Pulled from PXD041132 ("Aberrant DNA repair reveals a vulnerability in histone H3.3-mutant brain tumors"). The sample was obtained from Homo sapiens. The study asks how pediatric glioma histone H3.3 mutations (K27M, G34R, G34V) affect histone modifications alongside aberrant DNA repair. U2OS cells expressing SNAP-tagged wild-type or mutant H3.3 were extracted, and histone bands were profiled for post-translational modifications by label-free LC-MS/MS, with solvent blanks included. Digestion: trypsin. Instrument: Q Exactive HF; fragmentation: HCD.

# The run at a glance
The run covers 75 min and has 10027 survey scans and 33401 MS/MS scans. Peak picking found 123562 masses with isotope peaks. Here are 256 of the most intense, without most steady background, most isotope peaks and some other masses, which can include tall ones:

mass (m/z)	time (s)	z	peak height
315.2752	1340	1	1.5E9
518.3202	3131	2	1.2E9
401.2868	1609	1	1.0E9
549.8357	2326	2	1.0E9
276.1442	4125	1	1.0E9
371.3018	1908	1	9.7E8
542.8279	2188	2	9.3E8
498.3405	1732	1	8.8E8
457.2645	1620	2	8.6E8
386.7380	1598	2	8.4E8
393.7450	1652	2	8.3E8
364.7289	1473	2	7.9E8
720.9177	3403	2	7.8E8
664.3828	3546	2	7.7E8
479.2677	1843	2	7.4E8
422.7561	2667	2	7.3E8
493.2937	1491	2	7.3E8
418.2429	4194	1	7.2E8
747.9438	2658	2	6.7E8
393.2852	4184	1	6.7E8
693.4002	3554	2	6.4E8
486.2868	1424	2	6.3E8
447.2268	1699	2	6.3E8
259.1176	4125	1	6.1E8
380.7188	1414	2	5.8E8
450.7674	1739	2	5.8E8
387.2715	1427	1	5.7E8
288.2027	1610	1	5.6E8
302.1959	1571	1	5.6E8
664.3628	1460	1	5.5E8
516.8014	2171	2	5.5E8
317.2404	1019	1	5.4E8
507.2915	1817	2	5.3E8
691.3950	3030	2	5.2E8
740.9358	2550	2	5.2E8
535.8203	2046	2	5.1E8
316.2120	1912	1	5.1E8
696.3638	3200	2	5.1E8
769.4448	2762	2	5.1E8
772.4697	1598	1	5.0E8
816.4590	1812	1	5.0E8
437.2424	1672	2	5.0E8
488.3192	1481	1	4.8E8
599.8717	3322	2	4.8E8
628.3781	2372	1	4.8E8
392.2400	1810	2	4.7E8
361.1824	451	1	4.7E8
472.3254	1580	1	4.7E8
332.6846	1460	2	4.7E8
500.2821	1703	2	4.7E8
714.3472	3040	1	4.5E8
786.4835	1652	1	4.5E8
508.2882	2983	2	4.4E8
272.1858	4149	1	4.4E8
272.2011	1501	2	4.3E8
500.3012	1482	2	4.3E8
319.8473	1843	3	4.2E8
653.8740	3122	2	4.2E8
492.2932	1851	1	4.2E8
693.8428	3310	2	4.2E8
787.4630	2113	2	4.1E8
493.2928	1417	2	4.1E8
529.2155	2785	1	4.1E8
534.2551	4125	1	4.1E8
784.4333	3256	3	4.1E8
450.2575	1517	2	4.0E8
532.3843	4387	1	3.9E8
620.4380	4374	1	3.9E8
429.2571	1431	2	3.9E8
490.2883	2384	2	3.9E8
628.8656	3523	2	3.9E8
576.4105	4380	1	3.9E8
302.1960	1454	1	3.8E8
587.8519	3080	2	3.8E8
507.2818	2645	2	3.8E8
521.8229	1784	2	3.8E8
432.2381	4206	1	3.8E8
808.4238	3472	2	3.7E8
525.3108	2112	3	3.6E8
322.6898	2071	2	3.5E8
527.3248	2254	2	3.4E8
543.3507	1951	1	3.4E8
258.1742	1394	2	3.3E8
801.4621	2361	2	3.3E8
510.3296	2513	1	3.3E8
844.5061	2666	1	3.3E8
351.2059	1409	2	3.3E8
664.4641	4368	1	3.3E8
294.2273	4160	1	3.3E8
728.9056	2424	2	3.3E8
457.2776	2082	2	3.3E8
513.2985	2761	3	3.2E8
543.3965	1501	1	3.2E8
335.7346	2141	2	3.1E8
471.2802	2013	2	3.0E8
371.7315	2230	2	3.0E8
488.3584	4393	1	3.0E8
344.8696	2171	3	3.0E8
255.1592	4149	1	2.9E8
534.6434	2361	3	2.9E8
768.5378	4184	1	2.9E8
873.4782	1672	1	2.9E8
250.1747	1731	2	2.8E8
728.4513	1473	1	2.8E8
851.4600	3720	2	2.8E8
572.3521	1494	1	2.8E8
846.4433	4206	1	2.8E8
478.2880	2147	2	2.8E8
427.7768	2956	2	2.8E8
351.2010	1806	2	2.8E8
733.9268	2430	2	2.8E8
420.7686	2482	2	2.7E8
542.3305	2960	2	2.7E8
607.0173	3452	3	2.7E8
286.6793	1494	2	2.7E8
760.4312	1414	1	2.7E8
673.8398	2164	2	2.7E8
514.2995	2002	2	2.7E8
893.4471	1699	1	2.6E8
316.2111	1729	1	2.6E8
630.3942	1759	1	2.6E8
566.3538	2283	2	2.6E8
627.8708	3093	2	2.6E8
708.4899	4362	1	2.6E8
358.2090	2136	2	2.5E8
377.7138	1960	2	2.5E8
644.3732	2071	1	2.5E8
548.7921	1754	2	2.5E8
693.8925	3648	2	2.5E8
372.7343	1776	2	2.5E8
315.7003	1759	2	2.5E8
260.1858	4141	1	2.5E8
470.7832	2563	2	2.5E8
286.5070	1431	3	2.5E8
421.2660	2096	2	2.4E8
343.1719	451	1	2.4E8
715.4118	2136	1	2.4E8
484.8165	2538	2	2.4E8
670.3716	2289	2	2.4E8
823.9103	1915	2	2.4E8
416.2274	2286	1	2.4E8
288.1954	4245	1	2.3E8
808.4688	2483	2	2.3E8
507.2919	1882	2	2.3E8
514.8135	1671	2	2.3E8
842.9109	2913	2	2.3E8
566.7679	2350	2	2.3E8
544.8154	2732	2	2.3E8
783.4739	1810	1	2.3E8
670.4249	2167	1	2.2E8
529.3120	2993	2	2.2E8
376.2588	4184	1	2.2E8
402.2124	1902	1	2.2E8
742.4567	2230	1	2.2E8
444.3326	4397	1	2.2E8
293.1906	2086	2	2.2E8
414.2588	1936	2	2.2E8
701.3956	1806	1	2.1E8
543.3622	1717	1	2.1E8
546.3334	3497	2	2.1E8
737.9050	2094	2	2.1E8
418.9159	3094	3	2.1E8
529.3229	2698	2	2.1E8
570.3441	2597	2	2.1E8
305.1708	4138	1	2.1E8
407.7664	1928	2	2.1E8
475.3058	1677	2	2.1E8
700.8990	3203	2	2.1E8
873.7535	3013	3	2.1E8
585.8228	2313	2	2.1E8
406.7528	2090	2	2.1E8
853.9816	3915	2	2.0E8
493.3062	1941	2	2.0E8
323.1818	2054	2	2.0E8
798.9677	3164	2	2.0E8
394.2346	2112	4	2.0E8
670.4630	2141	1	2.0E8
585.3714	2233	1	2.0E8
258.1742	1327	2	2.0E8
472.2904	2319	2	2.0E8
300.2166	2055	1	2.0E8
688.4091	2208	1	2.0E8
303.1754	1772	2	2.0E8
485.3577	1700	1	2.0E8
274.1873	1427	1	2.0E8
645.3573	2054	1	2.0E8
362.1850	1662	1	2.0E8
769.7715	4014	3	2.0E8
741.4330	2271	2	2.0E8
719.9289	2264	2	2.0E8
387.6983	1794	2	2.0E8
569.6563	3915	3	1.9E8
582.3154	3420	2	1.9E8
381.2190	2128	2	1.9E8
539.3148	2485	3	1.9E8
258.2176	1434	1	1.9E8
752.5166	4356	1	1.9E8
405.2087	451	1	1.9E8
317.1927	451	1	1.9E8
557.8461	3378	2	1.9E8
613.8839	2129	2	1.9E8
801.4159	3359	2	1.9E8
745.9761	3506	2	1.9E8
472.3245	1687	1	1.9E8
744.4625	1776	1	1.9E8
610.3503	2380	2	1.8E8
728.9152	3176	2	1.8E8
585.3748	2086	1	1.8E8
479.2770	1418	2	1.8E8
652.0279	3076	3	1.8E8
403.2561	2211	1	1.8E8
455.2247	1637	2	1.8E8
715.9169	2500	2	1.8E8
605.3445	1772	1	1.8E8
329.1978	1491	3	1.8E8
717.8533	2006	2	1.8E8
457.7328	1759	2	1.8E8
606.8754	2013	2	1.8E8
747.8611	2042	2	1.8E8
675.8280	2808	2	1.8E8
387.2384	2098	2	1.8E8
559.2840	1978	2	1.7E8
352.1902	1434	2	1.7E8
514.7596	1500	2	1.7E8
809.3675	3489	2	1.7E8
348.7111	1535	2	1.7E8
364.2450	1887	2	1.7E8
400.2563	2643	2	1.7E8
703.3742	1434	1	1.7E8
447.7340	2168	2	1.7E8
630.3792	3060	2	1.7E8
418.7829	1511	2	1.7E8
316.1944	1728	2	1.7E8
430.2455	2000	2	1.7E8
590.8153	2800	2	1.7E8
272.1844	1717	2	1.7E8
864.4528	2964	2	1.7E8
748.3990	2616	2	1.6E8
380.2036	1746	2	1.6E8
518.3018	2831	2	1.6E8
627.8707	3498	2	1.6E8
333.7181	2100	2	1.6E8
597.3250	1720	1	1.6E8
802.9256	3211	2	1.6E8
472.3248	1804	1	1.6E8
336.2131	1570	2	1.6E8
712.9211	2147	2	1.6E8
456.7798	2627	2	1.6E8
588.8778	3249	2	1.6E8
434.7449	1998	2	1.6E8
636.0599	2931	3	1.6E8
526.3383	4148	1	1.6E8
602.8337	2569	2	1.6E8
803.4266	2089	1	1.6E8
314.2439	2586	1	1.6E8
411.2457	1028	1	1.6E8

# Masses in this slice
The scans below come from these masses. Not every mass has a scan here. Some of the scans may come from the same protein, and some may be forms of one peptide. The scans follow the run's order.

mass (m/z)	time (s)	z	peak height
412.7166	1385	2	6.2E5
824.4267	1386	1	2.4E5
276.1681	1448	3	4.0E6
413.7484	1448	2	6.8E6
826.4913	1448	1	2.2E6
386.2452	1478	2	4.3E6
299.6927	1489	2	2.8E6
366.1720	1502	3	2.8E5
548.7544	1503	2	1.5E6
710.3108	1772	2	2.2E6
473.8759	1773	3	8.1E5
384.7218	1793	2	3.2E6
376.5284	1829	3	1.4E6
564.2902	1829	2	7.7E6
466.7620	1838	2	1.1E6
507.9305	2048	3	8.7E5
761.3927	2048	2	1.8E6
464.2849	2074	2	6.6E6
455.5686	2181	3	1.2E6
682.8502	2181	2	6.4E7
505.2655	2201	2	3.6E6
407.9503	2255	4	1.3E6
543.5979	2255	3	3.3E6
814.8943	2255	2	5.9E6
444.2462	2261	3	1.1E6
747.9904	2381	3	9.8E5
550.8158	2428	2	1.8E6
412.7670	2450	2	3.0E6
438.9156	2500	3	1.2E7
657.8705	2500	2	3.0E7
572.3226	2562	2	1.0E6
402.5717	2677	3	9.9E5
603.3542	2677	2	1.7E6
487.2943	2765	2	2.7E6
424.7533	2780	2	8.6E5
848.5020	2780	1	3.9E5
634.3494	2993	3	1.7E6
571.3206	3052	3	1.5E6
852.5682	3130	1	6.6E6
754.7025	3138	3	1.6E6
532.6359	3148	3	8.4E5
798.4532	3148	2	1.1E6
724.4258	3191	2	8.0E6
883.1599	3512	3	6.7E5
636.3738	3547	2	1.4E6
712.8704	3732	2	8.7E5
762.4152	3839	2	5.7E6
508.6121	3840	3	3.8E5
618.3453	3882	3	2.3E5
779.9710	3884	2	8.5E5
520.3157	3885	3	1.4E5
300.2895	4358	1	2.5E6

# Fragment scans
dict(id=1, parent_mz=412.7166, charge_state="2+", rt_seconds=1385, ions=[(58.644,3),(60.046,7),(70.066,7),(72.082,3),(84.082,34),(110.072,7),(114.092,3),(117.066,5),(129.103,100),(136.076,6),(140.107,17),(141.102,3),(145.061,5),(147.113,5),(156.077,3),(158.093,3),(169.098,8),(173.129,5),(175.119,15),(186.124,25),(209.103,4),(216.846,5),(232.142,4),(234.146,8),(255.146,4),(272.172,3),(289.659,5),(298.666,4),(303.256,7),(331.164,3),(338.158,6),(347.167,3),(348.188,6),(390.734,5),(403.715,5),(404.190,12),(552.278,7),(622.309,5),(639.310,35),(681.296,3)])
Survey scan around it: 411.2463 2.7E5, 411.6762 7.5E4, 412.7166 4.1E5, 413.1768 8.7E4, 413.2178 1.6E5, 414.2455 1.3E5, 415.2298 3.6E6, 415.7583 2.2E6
Assignment: GKSGFNSK
Match confidence: high
What each peak is:
- 147.113: y(1)
- 234.146: y(2)
- 348.188: y(3)
- 552.278: y(5)
- 639.310: y(6)
- 186.124: b(2)
- 129.103: y(1)-H2O
- 331.164: y(3)-NH3
- 169.098: b(2)-NH3
- 255.146: b(3)-H2O
- 403.715: prec-H2O(2+)
- 60.046: immonium S
- 84.082: immonium K-NH3

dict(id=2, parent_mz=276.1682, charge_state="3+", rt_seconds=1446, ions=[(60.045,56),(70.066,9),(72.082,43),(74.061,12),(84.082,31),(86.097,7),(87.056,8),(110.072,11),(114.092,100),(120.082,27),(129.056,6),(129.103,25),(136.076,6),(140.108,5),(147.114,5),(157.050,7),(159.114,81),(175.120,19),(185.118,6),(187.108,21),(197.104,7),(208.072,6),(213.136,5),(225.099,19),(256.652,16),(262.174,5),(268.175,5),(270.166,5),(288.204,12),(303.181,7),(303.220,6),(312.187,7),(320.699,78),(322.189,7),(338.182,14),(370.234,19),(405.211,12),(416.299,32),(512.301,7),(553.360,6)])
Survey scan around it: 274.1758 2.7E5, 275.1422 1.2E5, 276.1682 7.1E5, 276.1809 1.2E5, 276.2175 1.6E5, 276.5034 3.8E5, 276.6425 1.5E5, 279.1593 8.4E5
Assignment: SVSHLRK
Match confidence: high
What each peak is:
- 147.114: y(1)
- 74.061: y(1)(2+)
- 416.299: y(3)
- 553.360: y(4)
- 320.699: y(5)(2+)
- 370.234: y(6)(2+)
- 187.108: b(2)
- 129.103: y(1)-H2O
- 312.187: y(5)-NH3(2+)
- 60.045: a(1)
- 159.114: a(2)
- 270.166: prec-H2O(3+)
- 197.104: SH-CO internal
- 225.099: SH internal
- 338.182: SHL internal
- 72.082: immonium V
- 84.082: immonium K-NH3
- 86.097: immonium L/I
- 110.072: immonium H

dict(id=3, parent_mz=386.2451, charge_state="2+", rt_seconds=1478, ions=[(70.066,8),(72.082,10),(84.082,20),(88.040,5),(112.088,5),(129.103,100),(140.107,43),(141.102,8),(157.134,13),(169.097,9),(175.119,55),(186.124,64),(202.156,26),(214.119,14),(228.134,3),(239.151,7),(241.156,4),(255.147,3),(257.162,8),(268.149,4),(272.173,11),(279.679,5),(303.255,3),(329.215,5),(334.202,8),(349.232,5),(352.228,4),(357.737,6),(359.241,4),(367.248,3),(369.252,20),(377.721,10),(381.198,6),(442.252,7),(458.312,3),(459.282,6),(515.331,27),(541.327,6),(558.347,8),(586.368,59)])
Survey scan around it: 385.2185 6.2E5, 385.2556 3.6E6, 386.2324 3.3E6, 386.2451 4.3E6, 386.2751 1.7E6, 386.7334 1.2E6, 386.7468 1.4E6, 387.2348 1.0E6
Assignment: GKAGVK(prop)R
Match confidence: fairly high
What each peak is:
- 175.119: y(1)
- 359.241: y(2)
- 458.312: y(3)
- 515.331: y(4)
- 586.368: y(5)
- 357.737: y(6)(2+)
- 186.124: b(2)
- 257.162: b(3)
- 169.097: b(2)-NH3
- 239.151: b(3)-H2O
- 228.134: AGV internal
- 72.082: immonium V
- 84.082: immonium K-NH3
- 112.088: immonium R-NH3

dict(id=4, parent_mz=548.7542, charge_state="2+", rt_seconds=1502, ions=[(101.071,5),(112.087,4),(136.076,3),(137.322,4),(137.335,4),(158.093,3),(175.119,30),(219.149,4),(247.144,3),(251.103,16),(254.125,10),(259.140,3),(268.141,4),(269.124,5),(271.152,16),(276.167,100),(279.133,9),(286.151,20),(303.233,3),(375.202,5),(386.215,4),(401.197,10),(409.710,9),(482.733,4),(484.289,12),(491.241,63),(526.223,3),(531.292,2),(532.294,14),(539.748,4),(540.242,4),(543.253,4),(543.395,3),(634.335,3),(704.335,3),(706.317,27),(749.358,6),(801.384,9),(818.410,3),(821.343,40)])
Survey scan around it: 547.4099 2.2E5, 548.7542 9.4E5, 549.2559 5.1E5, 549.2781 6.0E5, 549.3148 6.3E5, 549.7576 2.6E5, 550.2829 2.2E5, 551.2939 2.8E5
Assignment: DYPSSRDTR
Match confidence: high
What each peak is:
- 175.119: y(1)
- 276.167: y(2)
- 818.410: y(7)
- 409.710: y(7)(2+)
- 491.241: y(8)(2+)
- 706.317: b(6)
- 821.343: b(7)
- 158.093: y(1)-NH3
- 259.140: y(2)-NH3
- 704.335: y(6)-NH3
- 801.384: y(7)-NH3
- 401.197: y(7)-NH3(2+)
- 482.733: y(8)-NH3(2+)
- 251.103: a(2)
- 539.748: prec-H2O(2+)
- 540.242: prec-NH3(2+)
- 543.253: PSSRD internal
- 112.087: immonium R-NH3
- 136.076: immonium Y

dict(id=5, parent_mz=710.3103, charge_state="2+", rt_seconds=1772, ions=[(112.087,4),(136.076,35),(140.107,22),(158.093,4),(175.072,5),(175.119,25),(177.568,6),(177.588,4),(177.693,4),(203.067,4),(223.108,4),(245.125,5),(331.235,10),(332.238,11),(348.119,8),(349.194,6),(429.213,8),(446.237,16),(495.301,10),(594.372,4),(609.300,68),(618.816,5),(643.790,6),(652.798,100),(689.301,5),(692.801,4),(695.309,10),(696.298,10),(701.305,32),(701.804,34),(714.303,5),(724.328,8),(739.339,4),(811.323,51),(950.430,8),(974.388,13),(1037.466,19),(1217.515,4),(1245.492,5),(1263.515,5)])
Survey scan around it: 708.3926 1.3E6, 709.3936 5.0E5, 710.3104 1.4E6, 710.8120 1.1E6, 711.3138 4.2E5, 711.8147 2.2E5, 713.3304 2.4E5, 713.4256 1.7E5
Assignment: DSYSSRDYPSSR
Match confidence: high
What each peak is:
- 175.119: y(1)
- 446.237: y(4)
- 609.300: y(5)
- 724.328: y(6)
- 652.798: y(11)(2+)
- 203.067: b(2)
- 696.298: b(6)
- 811.323: b(7)
- 974.388: b(8)
- 158.093: y(1)-NH3
- 245.125: y(2)-NH3
- 429.213: y(4)-NH3
- 950.430: y(8)-NH3
- 1037.466: y(9)-NH3
- 643.790: y(11)-H2O(2+)
- 348.119: b(3)-H2O
- 175.072: a(2)
- 701.305: prec-H2O(2+)
- 701.804: prec-NH3(2+)
- 112.087: immonium R-NH3
- 136.076: immonium Y

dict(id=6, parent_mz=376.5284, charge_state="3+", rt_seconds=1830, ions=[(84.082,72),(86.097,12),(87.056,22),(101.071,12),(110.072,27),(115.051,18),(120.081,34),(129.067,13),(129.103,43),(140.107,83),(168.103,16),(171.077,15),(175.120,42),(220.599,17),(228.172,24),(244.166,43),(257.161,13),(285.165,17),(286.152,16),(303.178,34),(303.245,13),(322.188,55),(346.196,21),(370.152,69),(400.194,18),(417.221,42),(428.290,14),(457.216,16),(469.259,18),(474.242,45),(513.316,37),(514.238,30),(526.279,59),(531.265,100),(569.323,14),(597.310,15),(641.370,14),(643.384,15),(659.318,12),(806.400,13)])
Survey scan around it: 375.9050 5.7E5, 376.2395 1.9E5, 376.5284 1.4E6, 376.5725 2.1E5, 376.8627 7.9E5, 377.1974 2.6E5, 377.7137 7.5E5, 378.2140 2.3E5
Assignment: K(prop)HFGAGGNQR
Match confidence: fairly high
What each peak is:
- 175.120: y(1)
- 303.178: y(2)
- 417.221: y(3)
- 474.242: y(4)
- 531.265: y(5)
- 659.318: y(7)
- 806.400: y(8)
- 322.188: b(2)
- 469.259: b(3)
- 526.279: b(4)
- 597.310: b(5)
- 286.152: y(2)-NH3
- 400.194: y(3)-NH3
- 457.216: y(4)-NH3
- 514.238: y(5)-NH3
- 569.323: a(5)
- 115.051: GG internal
- 129.067: GA internal
- 87.056: immonium N
- 101.071: immonium Q
- 110.072: immonium H
- 120.081: immonium F

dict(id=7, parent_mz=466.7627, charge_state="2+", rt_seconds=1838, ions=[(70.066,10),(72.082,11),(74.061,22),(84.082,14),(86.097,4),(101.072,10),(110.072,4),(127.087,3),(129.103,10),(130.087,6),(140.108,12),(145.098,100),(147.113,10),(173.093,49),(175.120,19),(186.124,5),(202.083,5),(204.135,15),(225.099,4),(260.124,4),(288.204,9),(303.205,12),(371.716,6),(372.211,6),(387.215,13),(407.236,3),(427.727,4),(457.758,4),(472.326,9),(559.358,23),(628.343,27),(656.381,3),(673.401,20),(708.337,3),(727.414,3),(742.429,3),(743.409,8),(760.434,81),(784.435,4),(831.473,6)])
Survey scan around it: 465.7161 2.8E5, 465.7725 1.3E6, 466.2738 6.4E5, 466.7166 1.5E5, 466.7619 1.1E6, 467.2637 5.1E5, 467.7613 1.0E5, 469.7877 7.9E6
Assignment: TASNSK(prop)LR
Match confidence: fairly high
What each peak is:
- 175.120: y(1)
- 288.204: y(2)
- 472.326: y(3)
- 559.358: y(4)
- 673.401: y(5)
- 760.434: y(6)
- 831.473: y(7)
- 173.093: b(2)
- 260.124: b(3)
- 656.381: y(5)-NH3
- 742.429: y(6)-H2O
- 743.409: y(6)-NH3
- 371.716: y(6)-H2O(2+)
- 372.211: y(6)-NH3(2+)
- 407.236: y(7)-H2O(2+)
- 74.061: a(1)
- 145.098: a(2)
- 457.758: prec-H2O(2+)
- 202.083: SN internal
- 86.097: immonium L/I

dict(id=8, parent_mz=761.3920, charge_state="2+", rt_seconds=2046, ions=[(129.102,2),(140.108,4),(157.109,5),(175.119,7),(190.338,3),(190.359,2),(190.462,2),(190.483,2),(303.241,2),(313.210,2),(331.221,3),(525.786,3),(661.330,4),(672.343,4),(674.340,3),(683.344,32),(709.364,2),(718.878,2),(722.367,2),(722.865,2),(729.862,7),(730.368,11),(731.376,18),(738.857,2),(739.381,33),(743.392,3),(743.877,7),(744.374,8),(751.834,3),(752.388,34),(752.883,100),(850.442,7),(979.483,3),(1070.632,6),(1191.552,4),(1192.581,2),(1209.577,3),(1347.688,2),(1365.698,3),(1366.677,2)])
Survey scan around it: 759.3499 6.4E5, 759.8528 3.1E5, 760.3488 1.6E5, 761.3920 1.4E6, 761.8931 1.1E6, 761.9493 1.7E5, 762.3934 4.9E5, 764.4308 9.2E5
Assignment: RRTEEGPTLSYGR
Match confidence: fairly high
What each peak is:
- 175.119: y(1)
- 850.442: y(8)
- 979.483: y(9)
- 1209.577: y(11)
- 1365.698: y(12)
- 683.344: y(12)(2+)
- 313.210: b(2)
- 672.343: b(5)
- 1347.688: b(12)
- 674.340: b(12)(2+)
- 157.109: y(1)-H2O
- 1191.552: y(11)-H2O
- 752.388: prec-H2O(2+)
- 752.883: prec-NH3(2+)

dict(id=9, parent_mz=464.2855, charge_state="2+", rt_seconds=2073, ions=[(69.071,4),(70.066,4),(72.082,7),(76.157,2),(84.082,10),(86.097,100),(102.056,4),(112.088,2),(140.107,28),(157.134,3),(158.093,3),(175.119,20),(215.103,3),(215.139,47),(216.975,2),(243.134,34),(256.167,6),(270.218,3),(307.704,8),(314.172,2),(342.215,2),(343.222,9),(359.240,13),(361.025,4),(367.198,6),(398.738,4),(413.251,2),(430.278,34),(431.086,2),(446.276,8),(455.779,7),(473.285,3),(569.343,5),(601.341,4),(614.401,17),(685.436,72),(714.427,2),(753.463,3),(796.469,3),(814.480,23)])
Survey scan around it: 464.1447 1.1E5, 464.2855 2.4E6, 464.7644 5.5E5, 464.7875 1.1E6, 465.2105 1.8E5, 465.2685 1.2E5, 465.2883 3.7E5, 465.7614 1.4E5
Assignment: IEAK(prop)AK(prop)R
Match confidence: fairly high
What each peak is:
- 175.119: y(1)
- 359.240: y(2)
- 430.278: y(3)
- 614.401: y(4)
- 307.704: y(4)(2+)
- 685.436: y(5)
- 343.222: y(5)(2+)
- 814.480: y(6)
- 243.134: b(2)
- 314.172: b(3)
- 158.093: y(1)-NH3
- 342.215: y(2)-NH3
- 413.251: y(3)-NH3
- 796.469: y(6)-H2O
- 398.738: y(6)-H2O(2+)
- 215.139: a(2)
- 256.167: AK(prop) internal
- 86.097: immonium L/I
- 102.056: immonium E
- 112.088: immonium R-NH3

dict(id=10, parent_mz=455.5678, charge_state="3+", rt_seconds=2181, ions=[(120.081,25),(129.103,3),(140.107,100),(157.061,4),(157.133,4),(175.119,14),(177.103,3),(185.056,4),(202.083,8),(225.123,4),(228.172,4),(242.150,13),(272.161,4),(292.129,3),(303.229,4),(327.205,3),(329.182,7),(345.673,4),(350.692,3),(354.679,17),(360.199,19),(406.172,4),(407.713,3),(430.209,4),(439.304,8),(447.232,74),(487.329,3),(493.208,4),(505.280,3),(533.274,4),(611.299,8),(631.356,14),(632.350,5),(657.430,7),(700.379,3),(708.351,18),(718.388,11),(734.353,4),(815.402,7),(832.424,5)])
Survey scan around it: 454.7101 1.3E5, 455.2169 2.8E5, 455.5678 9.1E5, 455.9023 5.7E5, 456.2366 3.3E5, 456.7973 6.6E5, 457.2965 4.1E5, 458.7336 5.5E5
Assignment: GK(prop)SGFNSK(prop)SGQR
Match confidence: fairly high
What each peak is:
- 175.119: y(1)
- 360.199: y(3)
- 447.232: y(4)
- 631.356: y(5)
- 718.388: y(6)
- 832.424: y(7)
- 242.150: b(2)
- 329.182: b(3)
- 533.274: b(5)
- 734.353: b(7)
- 430.209: y(4)-NH3
- 700.379: y(6)-H2O
- 350.692: y(6)-H2O(2+)
- 815.402: y(7)-NH3
- 407.713: y(7)-H2O(2+)
- 225.123: b(2)-NH3
- 505.280: a(5)
- 202.083: NS internal
- 272.161: K(prop)S internal
- 292.129: SGF internal
- 406.172: SGFN internal
- 120.081: immonium F

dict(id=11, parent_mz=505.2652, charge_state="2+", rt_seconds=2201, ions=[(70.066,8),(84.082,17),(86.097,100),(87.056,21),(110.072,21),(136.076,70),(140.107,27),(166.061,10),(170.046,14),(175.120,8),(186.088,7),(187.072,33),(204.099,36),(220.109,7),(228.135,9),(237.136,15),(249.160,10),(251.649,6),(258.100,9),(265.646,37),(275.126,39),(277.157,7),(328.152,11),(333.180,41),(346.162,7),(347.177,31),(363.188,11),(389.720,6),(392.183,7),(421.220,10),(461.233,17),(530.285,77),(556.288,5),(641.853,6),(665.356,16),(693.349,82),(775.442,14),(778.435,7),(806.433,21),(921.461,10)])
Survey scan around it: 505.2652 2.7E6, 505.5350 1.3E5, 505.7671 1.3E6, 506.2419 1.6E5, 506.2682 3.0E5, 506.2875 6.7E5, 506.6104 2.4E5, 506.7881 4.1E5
Assignment: HHAK(prop)YLNA
Match confidence: fairly high
What each peak is:
- 204.099: y(2)
- 275.126: b(2)
- 346.162: b(3)
- 530.285: b(4)
- 265.646: b(4)(2+)
- 693.349: b(5)
- 347.177: b(5)(2+)
- 806.433: b(6)
- 186.088: y(2)-H2O
- 187.072: y(2)-NH3
- 328.152: b(3)-H2O
- 665.356: a(5)
- 778.435: a(6)
- 228.135: LN internal
- 249.160: YL-CO internal
- 277.157: YL internal
- 556.288: HAK(prop)Y internal
- 86.097: immonium L/I
- 87.056: immonium N
- 110.072: immonium H
- 136.076: immonium Y

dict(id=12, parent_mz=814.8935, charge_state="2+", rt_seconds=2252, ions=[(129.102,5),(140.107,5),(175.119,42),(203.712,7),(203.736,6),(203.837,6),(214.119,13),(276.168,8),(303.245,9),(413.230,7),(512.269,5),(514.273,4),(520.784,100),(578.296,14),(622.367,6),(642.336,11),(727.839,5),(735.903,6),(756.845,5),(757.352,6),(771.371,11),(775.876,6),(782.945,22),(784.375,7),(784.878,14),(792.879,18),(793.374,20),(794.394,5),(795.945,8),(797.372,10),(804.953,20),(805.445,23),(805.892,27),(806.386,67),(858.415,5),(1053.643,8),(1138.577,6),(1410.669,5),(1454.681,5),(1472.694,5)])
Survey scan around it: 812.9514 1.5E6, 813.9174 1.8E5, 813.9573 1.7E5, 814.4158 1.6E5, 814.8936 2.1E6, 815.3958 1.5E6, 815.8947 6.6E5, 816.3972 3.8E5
Assignment: VNMEDLREQTHTR
Match confidence: high
What each peak is:
- 175.119: y(1)
- 276.168: y(2)
- 413.230: y(3)
- 514.273: y(4)
- 642.336: y(5)
- 771.371: y(6)
- 520.784: y(8)(2+)
- 578.296: y(9)(2+)
- 214.119: b(2)
- 858.415: b(7)
- 1454.681: b(12)
- 727.839: b(12)(2+)
- 512.269: y(8)-NH3(2+)
- 1138.577: y(9)-NH3
- 756.845: y(12)-NH3(2+)
- 805.892: prec-H2O(2+)
- 806.386: prec-NH3(2+)
- 757.352: y(12)-NH3(2+) iso1

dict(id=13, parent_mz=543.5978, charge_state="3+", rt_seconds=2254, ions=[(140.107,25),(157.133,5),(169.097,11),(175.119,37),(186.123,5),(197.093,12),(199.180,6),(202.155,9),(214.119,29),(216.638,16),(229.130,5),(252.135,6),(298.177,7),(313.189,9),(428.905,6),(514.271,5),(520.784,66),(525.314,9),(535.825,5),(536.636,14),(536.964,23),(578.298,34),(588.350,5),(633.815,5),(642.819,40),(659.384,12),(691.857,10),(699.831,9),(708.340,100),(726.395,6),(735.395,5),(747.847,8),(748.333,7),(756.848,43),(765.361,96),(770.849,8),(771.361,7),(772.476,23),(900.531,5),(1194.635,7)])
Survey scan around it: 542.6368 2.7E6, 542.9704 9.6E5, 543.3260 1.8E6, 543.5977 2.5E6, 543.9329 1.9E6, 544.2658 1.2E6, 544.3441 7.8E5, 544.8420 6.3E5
The same neutral mass as scan 12, in a different charge state and at about the same time. Recurring here: scan 12's b(2), y(1), y(4), y(8)(2+) and y(9)(2+).
Assignment: VNMEDLREQTHTR
Match confidence: high
What each peak is:
- 175.119: y(1)
- 514.271: y(4)
- 520.784: y(8)(2+)
- 578.298: y(9)(2+)
- 642.819: y(10)(2+)
- 708.340: y(11)(2+)
- 765.361: y(12)(2+)
- 214.119: b(2)
- 633.815: y(10)-H2O(2+)
- 699.831: y(11)-NH3(2+)
- 756.848: y(12)-NH3(2+)
- 197.093: b(2)-NH3
- 186.123: a(2)

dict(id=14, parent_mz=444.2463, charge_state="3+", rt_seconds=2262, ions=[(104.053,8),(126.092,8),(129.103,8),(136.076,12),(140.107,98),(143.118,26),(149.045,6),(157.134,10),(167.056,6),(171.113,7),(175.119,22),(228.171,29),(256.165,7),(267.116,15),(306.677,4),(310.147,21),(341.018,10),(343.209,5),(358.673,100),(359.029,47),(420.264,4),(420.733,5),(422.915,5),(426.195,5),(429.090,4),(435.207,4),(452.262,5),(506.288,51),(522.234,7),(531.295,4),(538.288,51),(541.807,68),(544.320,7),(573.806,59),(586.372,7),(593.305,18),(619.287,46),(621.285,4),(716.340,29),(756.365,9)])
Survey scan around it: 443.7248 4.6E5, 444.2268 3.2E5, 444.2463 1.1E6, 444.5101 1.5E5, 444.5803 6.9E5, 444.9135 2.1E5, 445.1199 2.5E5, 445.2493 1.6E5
Assignment: K(prop)AGDRVM(ox)VLNR
Match confidence: low
What each peak is:
- 175.119: y(1)
- 452.262: y(7)(2+)
- 538.288: y(9)(2+)
- 573.806: y(10)(2+)
- 256.165: b(2)
- 420.264: y(7)-CH4SO(2+)
- 506.288: y(9)-CH4SO(2+)
- 541.807: y(10)-CH4SO(2+)
- 157.134: a(1)
- 228.171: a(2)
- 422.915: prec-CH4SO(3+)
- 104.053: immonium M

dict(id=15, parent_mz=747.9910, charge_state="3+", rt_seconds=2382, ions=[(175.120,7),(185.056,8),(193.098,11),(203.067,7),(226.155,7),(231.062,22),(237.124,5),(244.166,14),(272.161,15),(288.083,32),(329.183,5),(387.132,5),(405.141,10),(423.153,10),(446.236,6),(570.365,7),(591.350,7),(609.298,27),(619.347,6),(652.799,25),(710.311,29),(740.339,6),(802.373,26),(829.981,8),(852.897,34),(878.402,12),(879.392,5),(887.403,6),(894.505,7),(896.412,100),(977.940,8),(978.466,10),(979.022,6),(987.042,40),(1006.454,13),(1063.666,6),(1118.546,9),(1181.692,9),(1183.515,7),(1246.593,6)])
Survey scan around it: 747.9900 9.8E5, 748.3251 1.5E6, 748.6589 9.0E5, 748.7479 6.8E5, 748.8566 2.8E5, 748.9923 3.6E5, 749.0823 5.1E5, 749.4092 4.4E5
Against scan 5, the neutral mass is about 822.35 Da heavier. Recurring here: that scan's y(1), y(4), y(5) and y(11)(2+).
Assignment: DDGYSTK(prop)DSYSSRDYPSSR
Match confidence: fairly high
What each peak is:
- 175.120: y(1)
- 446.236: y(4)
- 609.298: y(5)
- 652.799: y(11)(2+)
- 710.311: y(12)(2+)
- 802.373: y(13)(2+)
- 852.897: y(14)(2+)
- 896.412: y(15)(2+)
- 977.940: y(16)(2+)
- 1006.454: y(17)(2+)
- 231.062: b(2)
- 288.083: b(3)
- 887.403: y(15)-H2O(2+)
- 203.067: a(2)
- 423.153: DGYS internal

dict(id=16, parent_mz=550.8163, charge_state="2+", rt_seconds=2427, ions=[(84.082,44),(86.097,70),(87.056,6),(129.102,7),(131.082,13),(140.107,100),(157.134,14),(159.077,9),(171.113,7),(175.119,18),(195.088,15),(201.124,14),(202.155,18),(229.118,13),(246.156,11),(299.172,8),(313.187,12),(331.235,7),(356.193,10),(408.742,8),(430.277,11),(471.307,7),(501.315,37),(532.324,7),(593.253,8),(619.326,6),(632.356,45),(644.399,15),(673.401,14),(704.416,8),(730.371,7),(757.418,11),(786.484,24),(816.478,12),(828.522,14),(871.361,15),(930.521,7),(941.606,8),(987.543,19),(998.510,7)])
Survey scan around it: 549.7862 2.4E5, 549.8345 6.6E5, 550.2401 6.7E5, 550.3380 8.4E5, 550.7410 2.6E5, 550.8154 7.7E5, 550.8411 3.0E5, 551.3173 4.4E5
Assignment: IGNK(prop)MAK(prop)AR
Match confidence: fairly high
What each peak is:
- 175.119: y(1)
- 246.156: y(2)
- 430.277: y(3)
- 501.315: y(4)
- 632.356: y(5)
- 816.478: y(6)
- 408.742: y(6)(2+)
- 930.521: y(7)
- 987.543: y(8)
- 171.113: b(2)
- 356.193: GNK(prop) internal
- 86.097: immonium L/I
- 87.056: immonium N

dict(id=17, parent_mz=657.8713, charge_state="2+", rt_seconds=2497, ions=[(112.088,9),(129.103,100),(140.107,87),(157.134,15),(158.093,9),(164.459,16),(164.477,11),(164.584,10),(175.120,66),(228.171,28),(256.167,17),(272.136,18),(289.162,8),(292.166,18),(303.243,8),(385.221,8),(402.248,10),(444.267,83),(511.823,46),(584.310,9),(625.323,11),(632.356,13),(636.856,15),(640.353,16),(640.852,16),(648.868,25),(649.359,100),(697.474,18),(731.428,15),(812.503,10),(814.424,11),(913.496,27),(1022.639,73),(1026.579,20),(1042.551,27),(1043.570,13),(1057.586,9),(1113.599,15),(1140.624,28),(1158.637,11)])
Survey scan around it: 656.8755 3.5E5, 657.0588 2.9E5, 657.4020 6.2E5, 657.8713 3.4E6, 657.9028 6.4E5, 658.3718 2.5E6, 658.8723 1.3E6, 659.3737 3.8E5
Assignment: K(prop)AGDRVMVLNR
Match confidence: fairly high
What each peak is:
- 175.120: y(1)
- 289.162: y(2)
- 402.248: y(3)
- 632.356: y(5)
- 731.428: y(6)
- 444.267: y(7)(2+)
- 256.167: b(2)
- 814.424: b(7)
- 913.496: b(8)
- 1026.579: b(9)
- 1140.624: b(10)
- 158.093: y(1)-NH3
- 272.136: y(2)-NH3
- 385.221: y(3)-NH3
- 1042.551: y(9)-NH3
- 157.134: a(1)
- 228.171: a(2)
- 648.868: prec-H2O(2+)
- 649.359: prec-NH3(2+)
- 112.088: immonium R-NH3

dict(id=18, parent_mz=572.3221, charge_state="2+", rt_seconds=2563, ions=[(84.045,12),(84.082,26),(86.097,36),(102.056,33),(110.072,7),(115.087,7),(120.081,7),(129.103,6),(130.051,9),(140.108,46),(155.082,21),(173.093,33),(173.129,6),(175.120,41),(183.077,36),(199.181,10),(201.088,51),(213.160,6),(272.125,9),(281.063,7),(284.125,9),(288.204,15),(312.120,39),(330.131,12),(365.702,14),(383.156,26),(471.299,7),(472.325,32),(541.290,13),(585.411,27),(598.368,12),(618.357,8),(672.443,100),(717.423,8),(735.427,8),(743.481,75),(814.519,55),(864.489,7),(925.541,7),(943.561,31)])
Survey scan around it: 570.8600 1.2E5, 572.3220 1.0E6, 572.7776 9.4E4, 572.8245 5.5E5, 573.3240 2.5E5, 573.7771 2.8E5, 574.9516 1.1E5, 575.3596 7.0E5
Assignment: EAEAASIK(prop)IR
Match confidence: fairly high
What each peak is:
- 175.120: y(1)
- 288.204: y(2)
- 472.325: y(3)
- 585.411: y(4)
- 672.443: y(5)
- 743.481: y(6)
- 814.519: y(7)
- 943.561: y(8)
- 201.088: b(2)
- 330.131: b(3)
- 183.077: b(2)-H2O
- 312.120: b(3)-H2O
- 383.156: b(4)-H2O
- 102.056: a(1)
- 173.093: a(2)
- 272.125: AEA internal
- 84.045: immonium E-H2O
- 86.097: immonium L/I

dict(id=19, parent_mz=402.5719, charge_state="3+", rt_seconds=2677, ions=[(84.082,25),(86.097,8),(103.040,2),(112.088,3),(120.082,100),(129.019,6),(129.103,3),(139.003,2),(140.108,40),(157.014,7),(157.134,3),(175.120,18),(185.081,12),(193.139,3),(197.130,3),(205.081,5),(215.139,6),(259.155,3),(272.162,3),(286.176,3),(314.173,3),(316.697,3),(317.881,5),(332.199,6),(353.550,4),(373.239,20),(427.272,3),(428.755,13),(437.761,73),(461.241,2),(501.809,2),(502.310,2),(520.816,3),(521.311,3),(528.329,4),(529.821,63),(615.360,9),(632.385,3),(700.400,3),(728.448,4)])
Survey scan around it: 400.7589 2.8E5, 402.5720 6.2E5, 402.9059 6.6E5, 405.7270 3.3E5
Assignment: FK(prop)ELSTLRR
Match confidence: fairly high
What each peak is:
- 175.120: y(1)
- 632.385: y(5)
- 316.697: y(5)(2+)
- 373.239: y(6)(2+)
- 437.761: y(7)(2+)
- 529.821: y(8)(2+)
- 353.550: y(8)(3+)
- 332.199: b(2)
- 461.241: b(3)
- 528.329: y(4)-NH3
- 615.360: y(5)-NH3
- 728.448: y(6)-NH3
- 428.755: y(7)-H2O(2+)
- 520.816: y(8)-H2O(2+)
- 521.311: y(8)-NH3(2+)
- 197.130: TL-H2O internal
- 215.139: TL internal
- 286.176: K(prop)E-CO internal
- 314.173: K(prop)E internal
- 86.097: immonium L/I
- 112.088: immonium R-NH3
- 120.082: immonium F

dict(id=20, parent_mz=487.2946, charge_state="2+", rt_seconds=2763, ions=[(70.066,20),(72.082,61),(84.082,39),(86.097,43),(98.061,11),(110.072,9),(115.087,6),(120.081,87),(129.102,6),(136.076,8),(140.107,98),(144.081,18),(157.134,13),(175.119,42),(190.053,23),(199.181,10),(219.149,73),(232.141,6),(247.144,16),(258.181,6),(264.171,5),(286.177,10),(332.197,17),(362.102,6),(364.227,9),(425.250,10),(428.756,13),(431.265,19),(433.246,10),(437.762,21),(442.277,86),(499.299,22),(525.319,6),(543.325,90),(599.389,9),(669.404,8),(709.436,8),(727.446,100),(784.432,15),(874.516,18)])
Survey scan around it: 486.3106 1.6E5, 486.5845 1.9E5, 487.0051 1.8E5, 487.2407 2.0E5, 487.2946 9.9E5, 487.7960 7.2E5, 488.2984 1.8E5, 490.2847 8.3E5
Assignment: VFK(prop)TPGLR
Match confidence: fairly high
What each peak is:
- 175.119: y(1)
- 442.277: y(4)
- 543.325: y(5)
- 727.446: y(6)
- 364.227: y(6)(2+)
- 874.516: y(7)
- 437.762: y(7)(2+)
- 247.144: b(2)
- 431.265: b(3)
- 425.250: y(4)-NH3
- 525.319: y(5)-H2O
- 709.436: y(6)-H2O
- 428.756: y(7)-H2O(2+)
- 219.149: a(2)
- 258.181: K(prop)T-CO internal
- 286.177: K(prop)T internal
- 332.197: FK(prop) internal
- 433.246: FK(prop)T internal
- 70.066: immonium P
- 72.082: immonium V
- 86.097: immonium L/I
- 120.081: immonium F

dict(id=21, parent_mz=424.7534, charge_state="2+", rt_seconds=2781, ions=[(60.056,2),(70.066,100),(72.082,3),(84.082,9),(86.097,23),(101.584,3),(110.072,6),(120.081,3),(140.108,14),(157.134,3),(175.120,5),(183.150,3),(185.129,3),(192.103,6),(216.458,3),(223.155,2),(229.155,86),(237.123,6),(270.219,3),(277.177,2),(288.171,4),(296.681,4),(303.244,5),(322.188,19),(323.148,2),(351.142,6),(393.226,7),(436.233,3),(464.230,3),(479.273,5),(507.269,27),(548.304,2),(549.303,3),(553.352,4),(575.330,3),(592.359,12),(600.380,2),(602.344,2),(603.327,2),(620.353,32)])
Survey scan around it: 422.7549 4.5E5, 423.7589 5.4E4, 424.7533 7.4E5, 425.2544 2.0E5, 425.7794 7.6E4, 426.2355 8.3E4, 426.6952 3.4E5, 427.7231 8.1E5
Assignment: K(prop)HANIPL
Match confidence: fairly high
Alternatives: (prop)-KHANIPL, very low
These differ only in where the modification sits.
What each peak is (top candidate):
- 229.155: y(2)
- 322.188: b(2)
- 393.226: b(3)
- 507.269: b(4)
- 620.353: b(5)
- 602.344: b(5)-H2O
- 603.327: b(5)-NH3
- 157.134: a(1)
- 479.273: a(4)
- 592.359: a(5)
- 323.148: HAN internal
- 436.233: HANI internal
- 70.066: immonium P
- 86.097: immonium L/I
- 110.072: immonium H

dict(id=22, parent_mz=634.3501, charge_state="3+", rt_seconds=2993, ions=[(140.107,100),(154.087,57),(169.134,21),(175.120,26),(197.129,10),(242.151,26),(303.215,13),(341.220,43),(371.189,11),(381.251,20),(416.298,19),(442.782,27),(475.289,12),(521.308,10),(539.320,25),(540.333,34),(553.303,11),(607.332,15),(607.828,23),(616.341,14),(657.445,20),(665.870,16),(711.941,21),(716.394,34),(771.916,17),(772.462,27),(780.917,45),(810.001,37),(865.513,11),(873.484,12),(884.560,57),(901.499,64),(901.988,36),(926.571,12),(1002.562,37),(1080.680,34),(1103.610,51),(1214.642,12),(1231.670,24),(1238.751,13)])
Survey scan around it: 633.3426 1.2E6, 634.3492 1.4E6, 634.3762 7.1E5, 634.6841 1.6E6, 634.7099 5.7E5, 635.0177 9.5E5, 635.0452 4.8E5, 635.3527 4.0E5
Assignment: VGK(prop)ETVQTTEDQILKR
Match confidence: fairly high
What each peak is:
- 175.120: y(1)
- 303.215: y(2)
- 416.298: y(3)
- 657.445: y(5)
- 772.462: y(6)
- 1002.562: y(8)
- 1103.610: y(9)
- 1231.670: y(10)
- 616.341: y(10)(2+)
- 665.870: y(11)(2+)
- 716.394: y(12)(2+)
- 780.917: y(13)(2+)
- 341.220: b(3)
- 1214.642: y(10)-NH3
- 607.332: y(10)-H2O(2+)
- 607.828: y(10)-NH3(2+)
- 771.916: y(13)-H2O(2+)
- 553.303: b(5)-H2O
- 242.151: GK(prop) internal

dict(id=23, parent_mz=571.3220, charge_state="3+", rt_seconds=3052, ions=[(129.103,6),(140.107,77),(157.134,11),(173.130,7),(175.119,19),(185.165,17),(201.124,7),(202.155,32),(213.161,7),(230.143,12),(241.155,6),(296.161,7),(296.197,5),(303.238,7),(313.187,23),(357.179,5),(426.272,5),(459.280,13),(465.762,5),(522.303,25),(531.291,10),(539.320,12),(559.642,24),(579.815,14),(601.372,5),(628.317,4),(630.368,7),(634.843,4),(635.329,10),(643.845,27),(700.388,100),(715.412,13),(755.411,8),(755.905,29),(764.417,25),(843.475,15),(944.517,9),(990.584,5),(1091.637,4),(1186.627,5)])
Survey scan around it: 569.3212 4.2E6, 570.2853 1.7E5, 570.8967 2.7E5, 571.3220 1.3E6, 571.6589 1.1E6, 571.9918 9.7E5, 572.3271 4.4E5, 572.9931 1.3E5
Assignment: K(prop)QLQDIATLADQRR
Match confidence: medium
Alternatives: (prop)-KQLQDIATLADQRR, very low
These differ only in where the modification sits.
What each peak is (top candidate):
- 175.119: y(1)
- 459.280: y(3)
- 230.143: y(3)(2+)
- 465.762: y(8)(2+)
- 522.303: y(9)(2+)
- 579.815: y(10)(2+)
- 643.845: y(11)(2+)
- 700.388: y(12)(2+)
- 764.417: y(13)(2+)
- 313.187: b(2)
- 426.272: b(3)
- 628.317: y(5)-NH3
- 634.843: y(11)-H2O(2+)
- 635.329: y(11)-NH3(2+)
- 755.411: y(13)-H2O(2+)
- 755.905: y(13)-NH3(2+)
- 296.161: b(2)-NH3
- 157.134: a(1)
- 357.179: LQD internal

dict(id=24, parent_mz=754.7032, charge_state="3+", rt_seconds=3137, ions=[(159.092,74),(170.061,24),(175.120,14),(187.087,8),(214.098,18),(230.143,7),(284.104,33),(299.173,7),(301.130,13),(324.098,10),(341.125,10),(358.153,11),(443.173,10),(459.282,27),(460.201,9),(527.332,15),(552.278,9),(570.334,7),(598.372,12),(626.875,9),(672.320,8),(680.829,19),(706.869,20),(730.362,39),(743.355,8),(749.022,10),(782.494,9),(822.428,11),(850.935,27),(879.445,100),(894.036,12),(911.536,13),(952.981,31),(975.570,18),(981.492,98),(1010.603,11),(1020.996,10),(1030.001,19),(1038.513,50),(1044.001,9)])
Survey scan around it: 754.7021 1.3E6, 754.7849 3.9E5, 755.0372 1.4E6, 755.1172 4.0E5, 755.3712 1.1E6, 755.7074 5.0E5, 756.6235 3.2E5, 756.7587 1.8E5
Assignment: WNGFGGK(prop)VQEGETIEDGARR
Match confidence: fairly high
What each peak is:
- 175.120: y(1)
- 459.282: y(4)
- 230.143: y(4)(2+)
- 552.278: y(10)(2+)
- 680.829: y(12)(2+)
- 730.362: y(13)(2+)
- 822.428: y(14)(2+)
- 850.935: y(15)(2+)
- 879.445: y(16)(2+)
- 952.981: y(17)(2+)
- 981.492: y(18)(2+)
- 1038.513: y(19)(2+)
- 301.130: b(2)
- 358.153: b(3)
- 672.320: y(12)-NH3(2+)
- 1030.001: y(19)-NH3(2+)
- 284.104: b(2)-NH3
- 341.125: b(3)-NH3
- 749.022: prec-NH3(3+)
- 299.173: GGK(prop) internal
- 159.092: immonium W

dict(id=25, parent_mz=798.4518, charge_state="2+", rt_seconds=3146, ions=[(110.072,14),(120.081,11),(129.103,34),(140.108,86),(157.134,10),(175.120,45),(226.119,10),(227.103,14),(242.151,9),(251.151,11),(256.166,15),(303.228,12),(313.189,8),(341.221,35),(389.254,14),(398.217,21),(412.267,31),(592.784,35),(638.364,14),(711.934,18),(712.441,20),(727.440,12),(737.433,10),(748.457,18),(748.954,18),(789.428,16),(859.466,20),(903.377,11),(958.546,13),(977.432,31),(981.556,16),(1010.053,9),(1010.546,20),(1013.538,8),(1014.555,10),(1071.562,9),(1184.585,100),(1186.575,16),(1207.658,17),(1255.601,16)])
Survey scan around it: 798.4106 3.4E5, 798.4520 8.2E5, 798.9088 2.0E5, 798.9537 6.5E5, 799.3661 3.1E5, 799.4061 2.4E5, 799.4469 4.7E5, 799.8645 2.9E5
Assignment: AK(prop)RPEVPFPEITR
Match confidence: fairly high
What each peak is:
- 175.120: y(1)
- 389.254: y(3)
- 859.466: y(7)
- 958.546: y(8)
- 256.166: b(2)
- 412.267: b(3)
- 638.364: b(5)
- 737.433: b(6)
- 981.556: b(8)
- 1207.658: b(10)
- 120.081: immonium F

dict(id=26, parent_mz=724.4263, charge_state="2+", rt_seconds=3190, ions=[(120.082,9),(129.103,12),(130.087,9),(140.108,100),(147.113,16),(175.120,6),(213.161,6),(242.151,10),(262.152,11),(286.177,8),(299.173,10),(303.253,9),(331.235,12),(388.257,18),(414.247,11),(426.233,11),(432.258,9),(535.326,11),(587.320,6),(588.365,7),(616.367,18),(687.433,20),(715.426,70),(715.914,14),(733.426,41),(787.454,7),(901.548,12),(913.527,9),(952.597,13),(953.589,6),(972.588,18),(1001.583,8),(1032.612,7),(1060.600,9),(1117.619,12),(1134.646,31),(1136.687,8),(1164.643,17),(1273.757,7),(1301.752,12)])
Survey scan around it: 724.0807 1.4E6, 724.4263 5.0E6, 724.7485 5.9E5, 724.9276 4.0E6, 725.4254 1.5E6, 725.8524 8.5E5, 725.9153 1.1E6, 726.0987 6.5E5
Assignment: unassigned

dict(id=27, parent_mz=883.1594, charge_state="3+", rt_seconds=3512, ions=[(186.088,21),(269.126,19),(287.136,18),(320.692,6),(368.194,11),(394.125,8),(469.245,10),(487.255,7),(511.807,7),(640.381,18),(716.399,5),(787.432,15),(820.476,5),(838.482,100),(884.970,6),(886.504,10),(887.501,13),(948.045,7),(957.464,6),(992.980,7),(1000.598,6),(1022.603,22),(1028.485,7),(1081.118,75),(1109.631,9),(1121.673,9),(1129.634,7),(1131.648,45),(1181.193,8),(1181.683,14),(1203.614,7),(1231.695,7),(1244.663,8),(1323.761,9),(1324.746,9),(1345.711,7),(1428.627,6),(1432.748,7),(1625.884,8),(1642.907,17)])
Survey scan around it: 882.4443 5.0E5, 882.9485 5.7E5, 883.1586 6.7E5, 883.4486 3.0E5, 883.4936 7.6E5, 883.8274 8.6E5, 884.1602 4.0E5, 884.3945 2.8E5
Assignment: ANTVTPAVGRLEVSMVK(prop)PTPGLTPR
Match confidence: low
What each peak is:
- 640.381: y(6)
- 320.692: y(6)(2+)
- 838.482: y(8)
- 1022.603: y(9)
- 511.807: y(9)(2+)
- 1121.673: y(10)
- 1081.118: y(20)(2+)
- 1131.648: y(21)(2+)
- 1231.695: y(23)(2+)
- 186.088: b(2)
- 287.136: b(3)
- 487.255: b(5)
- 1625.884: b(16)
- 820.476: y(8)-H2O
- 269.126: b(3)-H2O
- 368.194: b(4)-H2O
- 469.245: b(5)-H2O

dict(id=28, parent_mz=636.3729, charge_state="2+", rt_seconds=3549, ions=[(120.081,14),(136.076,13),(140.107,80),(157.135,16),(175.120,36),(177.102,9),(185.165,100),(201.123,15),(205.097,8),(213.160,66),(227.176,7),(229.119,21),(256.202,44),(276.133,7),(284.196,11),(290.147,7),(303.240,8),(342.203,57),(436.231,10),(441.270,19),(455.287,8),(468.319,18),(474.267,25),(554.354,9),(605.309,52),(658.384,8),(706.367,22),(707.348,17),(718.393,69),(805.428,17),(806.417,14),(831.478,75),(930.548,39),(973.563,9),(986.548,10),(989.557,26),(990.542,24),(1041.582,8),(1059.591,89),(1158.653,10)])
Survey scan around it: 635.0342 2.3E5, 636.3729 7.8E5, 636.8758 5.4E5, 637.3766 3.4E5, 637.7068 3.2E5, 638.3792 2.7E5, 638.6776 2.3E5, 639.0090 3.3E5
Assignment: IVEVLLMK(prop)DR
Match confidence: fairly high
What each peak is:
- 175.120: y(1)
- 290.147: y(2)
- 474.267: y(3)
- 605.309: y(4)
- 718.393: y(5)
- 831.478: y(6)
- 930.548: y(7)
- 1059.591: y(8)
- 1158.653: y(9)
- 213.160: b(2)
- 342.203: b(3)
- 441.270: b(4)
- 554.354: b(5)
- 1041.582: y(8)-H2O
- 185.165: a(2)
- 201.123: VE-CO internal
- 227.176: LL internal
- 229.119: VE internal
- 455.287: EVLL internal

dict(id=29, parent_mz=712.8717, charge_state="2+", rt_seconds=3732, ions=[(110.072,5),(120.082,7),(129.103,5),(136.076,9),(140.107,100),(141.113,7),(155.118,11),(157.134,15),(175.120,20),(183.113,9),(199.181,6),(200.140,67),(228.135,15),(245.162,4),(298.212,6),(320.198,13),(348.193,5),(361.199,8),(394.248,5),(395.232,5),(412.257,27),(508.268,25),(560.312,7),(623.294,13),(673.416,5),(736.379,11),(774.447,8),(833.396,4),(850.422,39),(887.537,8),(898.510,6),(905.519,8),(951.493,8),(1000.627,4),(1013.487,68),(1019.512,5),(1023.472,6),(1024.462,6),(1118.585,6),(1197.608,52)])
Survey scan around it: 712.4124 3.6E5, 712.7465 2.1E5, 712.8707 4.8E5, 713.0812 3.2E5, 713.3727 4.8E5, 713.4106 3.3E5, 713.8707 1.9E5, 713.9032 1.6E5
Assignment: NIK(prop)YNLDFWR
Match confidence: fairly high
What each peak is:
- 175.120: y(1)
- 361.199: y(2)
- 508.268: y(3)
- 623.294: y(4)
- 736.379: y(5)
- 850.422: y(6)
- 1013.487: y(7)
- 1197.608: y(8)
- 228.135: b(2)
- 412.257: b(3)
- 833.396: y(6)-NH3
- 394.248: b(3)-H2O
- 395.232: b(3)-NH3
- 200.140: a(2)
- 298.212: IK(prop) internal
- 320.198: K(prop)Y-CO internal
- 348.193: K(prop)Y internal
- 120.082: immonium F
- 136.076: immonium Y

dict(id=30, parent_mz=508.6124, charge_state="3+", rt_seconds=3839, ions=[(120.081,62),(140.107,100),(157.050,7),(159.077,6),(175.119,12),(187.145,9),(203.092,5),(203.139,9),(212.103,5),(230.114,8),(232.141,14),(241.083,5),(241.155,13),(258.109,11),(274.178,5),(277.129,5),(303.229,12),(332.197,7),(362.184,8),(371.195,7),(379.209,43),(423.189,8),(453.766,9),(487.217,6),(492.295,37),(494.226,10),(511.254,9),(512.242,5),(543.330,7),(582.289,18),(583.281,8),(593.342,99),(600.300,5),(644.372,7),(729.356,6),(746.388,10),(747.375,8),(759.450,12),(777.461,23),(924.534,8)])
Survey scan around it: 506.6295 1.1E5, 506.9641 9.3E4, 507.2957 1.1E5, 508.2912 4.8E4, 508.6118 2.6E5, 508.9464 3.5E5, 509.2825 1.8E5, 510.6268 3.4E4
Assignment: QEISAAFK(prop)TLFGR
Match confidence: fairly high
What each peak is:
- 175.119: y(1)
- 232.141: y(2)
- 379.209: y(3)
- 492.295: y(4)
- 593.342: y(5)
- 777.461: y(6)
- 924.534: y(7)
- 258.109: b(2)
- 371.195: b(3)
- 600.300: b(6)
- 747.375: b(7)
- 362.184: y(3)-NH3
- 759.450: y(6)-H2O
- 453.766: y(7)-H2O(2+)
- 241.083: b(2)-NH3
- 511.254: b(5)-H2O
- 582.289: b(6)-H2O
- 729.356: b(7)-H2O
- 230.114: a(2)
- 159.077: SA internal
- 332.197: FK(prop) internal
- 120.081: immonium F

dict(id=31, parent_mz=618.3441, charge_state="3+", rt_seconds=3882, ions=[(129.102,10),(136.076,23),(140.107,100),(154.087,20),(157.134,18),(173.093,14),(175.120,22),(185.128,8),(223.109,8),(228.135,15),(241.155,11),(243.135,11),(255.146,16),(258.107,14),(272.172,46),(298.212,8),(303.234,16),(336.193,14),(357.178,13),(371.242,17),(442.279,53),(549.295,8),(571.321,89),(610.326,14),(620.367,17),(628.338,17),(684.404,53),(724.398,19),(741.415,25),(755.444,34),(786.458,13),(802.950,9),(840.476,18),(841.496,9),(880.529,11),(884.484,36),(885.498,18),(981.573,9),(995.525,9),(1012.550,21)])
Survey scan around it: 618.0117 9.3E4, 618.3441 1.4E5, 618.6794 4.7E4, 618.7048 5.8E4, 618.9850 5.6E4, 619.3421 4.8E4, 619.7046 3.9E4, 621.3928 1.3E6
Assignment: LNESK(prop)LVQEALEAVPR picked at isotope +1
Match confidence: fairly high
What each peak is:
- 175.120: y(1)
- 272.172: y(2)
- 371.242: y(3)
- 442.279: y(4)
- 571.321: y(5)
- 684.404: y(6)
- 755.444: y(7)
- 884.484: y(8)
- 1012.550: y(9)
- 228.135: b(2)
- 357.178: b(3)
- 628.338: b(5)
- 741.415: b(6)
- 840.476: b(7)
- 549.295: b(9)(2+)
- 255.146: y(2)-NH3
- 995.525: y(9)-NH3
- 610.326: b(5)-H2O
- 724.398: b(6)-NH3
- 157.134: AL-CO internal
- 185.128: AL internal
- 243.135: LE internal
- 258.107: QE internal
- 298.212: K(prop)L internal

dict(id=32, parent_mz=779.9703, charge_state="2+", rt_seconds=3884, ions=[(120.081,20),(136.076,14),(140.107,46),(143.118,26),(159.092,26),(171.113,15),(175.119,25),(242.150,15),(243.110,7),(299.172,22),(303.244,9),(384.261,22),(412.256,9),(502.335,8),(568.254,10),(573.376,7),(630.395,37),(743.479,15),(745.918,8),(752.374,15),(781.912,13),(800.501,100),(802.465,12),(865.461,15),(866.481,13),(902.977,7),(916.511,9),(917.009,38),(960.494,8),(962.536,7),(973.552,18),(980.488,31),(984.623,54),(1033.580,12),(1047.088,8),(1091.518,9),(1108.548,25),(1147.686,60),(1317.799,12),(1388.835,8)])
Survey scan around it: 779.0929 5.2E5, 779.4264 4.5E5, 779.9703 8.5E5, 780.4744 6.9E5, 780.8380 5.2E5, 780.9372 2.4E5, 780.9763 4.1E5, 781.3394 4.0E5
Assignment: GIAGLYK(prop)GLGATLLR
Match confidence: fairly high
What each peak is:
- 175.119: y(1)
- 502.335: y(4)
- 573.376: y(5)
- 630.395: y(6)
- 743.479: y(7)
- 800.501: y(8)
- 984.623: y(9)
- 1147.686: y(10)
- 1317.799: y(12)
- 1388.835: y(13)
- 171.113: b(2)
- 242.150: b(3)
- 299.172: b(4)
- 412.256: b(5)
- 384.261: y(3)-NH3
- 143.118: a(2)
- 136.076: immonium Y

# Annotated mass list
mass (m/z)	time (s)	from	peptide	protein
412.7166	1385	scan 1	GKSGFNSK	HNRNPC (or a close relative)
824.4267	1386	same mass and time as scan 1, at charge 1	GKSGFNSK	HNRNPC (or a close relative)
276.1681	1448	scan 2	SVSHLRK	ANXA5
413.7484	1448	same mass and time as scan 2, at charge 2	SVSHLRK	ANXA5
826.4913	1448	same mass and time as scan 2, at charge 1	SVSHLRK	ANXA5
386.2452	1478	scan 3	GKAGVK(prop)R	HNRNPC
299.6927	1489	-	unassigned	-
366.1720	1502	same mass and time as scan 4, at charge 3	DYPSSRDTR	RBMX (or a close relative)
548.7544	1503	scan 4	DYPSSRDTR	RBMX (or a close relative)
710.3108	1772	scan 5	DSYSSRDYPSSR	RBMX (or a close relative)
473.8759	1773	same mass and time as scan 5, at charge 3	DSYSSRDYPSSR	RBMX (or a close relative)
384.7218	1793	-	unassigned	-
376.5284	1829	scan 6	K(prop)HFGAGGNQR	VPS35
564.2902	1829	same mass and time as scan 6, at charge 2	K(prop)HFGAGGNQR	VPS35
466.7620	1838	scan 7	TASNSK(prop)LR	GFUS
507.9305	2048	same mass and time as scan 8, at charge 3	RRTEEGPTLSYGR	MATR3
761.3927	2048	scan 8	RRTEEGPTLSYGR	MATR3
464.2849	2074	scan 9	IEAK(prop)AK(prop)R	EIF2B3
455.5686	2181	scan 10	GK(prop)SGFNSK(prop)SGQR	HNRNPC
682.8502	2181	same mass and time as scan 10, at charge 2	GK(prop)SGFNSK(prop)SGQR	HNRNPC
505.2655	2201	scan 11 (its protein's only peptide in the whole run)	HHAK(prop)YLNA	ESD (rests on one peptide)
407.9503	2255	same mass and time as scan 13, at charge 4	VNMEDLREQTHTR	SEPTIN11 (or a close relative)
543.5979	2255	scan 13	VNMEDLREQTHTR	SEPTIN11 (or a close relative)
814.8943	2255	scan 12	VNMEDLREQTHTR	SEPTIN11 (or a close relative)
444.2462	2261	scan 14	K(prop)AGDRVM(ox)VLNR (only a guess)	VAT1, if the peptide is right
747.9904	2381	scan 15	DDGYSTK(prop)DSYSSRDYPSSR	RBMX (or a close relative)
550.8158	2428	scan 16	IGNK(prop)MAK(prop)AR	SEPTIN11
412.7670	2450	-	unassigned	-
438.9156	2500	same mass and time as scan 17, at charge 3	K(prop)AGDRVMVLNR	VAT1
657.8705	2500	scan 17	K(prop)AGDRVMVLNR	VAT1
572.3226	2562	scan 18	EAEAASIK(prop)IR	VCL
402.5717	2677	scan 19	FK(prop)ELSTLRR	SPTAN1
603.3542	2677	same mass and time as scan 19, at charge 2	FK(prop)ELSTLRR	SPTAN1
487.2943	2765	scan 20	VFK(prop)TPGLR	CDCA8
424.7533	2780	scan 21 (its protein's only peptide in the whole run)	K(prop)HANIPL (site uncertain)	PCCB (rests on one peptide)
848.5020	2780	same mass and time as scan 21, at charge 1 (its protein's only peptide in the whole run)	K(prop)HANIPL (site uncertain)	PCCB (rests on one peptide)
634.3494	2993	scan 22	VGK(prop)ETVQTTEDQILKR	VCL
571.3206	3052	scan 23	K(prop)QLQDIATLADQRR (site uncertain)	IPO7
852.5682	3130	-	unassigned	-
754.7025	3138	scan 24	WNGFGGK(prop)VQEGETIEDGARR	NUDT1
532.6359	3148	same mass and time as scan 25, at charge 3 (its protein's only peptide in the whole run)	AK(prop)RPEVPFPEITR	HMG20A (rests on one peptide)
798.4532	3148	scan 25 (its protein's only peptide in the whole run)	AK(prop)RPEVPFPEITR	HMG20A (rests on one peptide)
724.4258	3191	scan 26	unassigned	-
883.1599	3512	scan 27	ANTVTPAVGRLEVSMVK(prop)PTPGLTPR (only a guess)	CDCA8, if the peptide is right
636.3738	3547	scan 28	IVEVLLMK(prop)DR	RBMX (or a close relative)
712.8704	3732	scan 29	NIK(prop)YNLDFWR	GFUS
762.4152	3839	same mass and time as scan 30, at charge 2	QEISAAFK(prop)TLFGR	ANXA5
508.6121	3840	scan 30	QEISAAFK(prop)TLFGR	ANXA5
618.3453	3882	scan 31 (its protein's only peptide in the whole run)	LNESK(prop)LVQEALEAVPR picked at isotope +1	PWP2 (rests on one peptide)
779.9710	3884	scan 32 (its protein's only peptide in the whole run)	GIAGLYK(prop)GLGATLLR	SLC25A22 (rests on one peptide)
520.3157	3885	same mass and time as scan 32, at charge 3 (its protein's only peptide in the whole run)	GIAGLYK(prop)GLGATLLR	SLC25A22 (rests on one peptide)
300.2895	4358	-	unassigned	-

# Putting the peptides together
- Scans 1, 3 and 10: 3 peptides of Heterogeneous nuclear ribonucleoproteins C1/C2 (HNRNPC, P07910). These scans cover residues 93-99 and 169-180 of its 306 residues. 1 of the peptides could also come from a close relative.
- Scans 2 and 30: 2 peptides of Annexin A5 (ANXA5, P08758). These scans cover residues 51-63 and 202-208 of its 320 residues.
- Scans 4, 5, 15 and 28: 4 peptides of RNA-binding motif protein, X chromosome (RBMX, P38159). These scans cover residues 34-43 and 211-232 of its 391 residues. Each could also come from a close relative.
- Scans 7 and 29: 2 peptides of GDP-L-fucose synthase (GFUS, Q13630). These scans cover residues 79-88 and 283-290 of its 321 residues.
- Scans 12, 13 and 16: 2 peptides of Septin-11 (SEPTIN11, Q9NVA2). These scans cover residues 245-253 and 280-292 of its 429 residues. 1 of the peptides could also come from a close relative.
- Scans 18 and 22: 2 peptides of Vinculin (VCL, P18206). These scans cover residues 57-72 and 1108-1117 of its 1134 residues.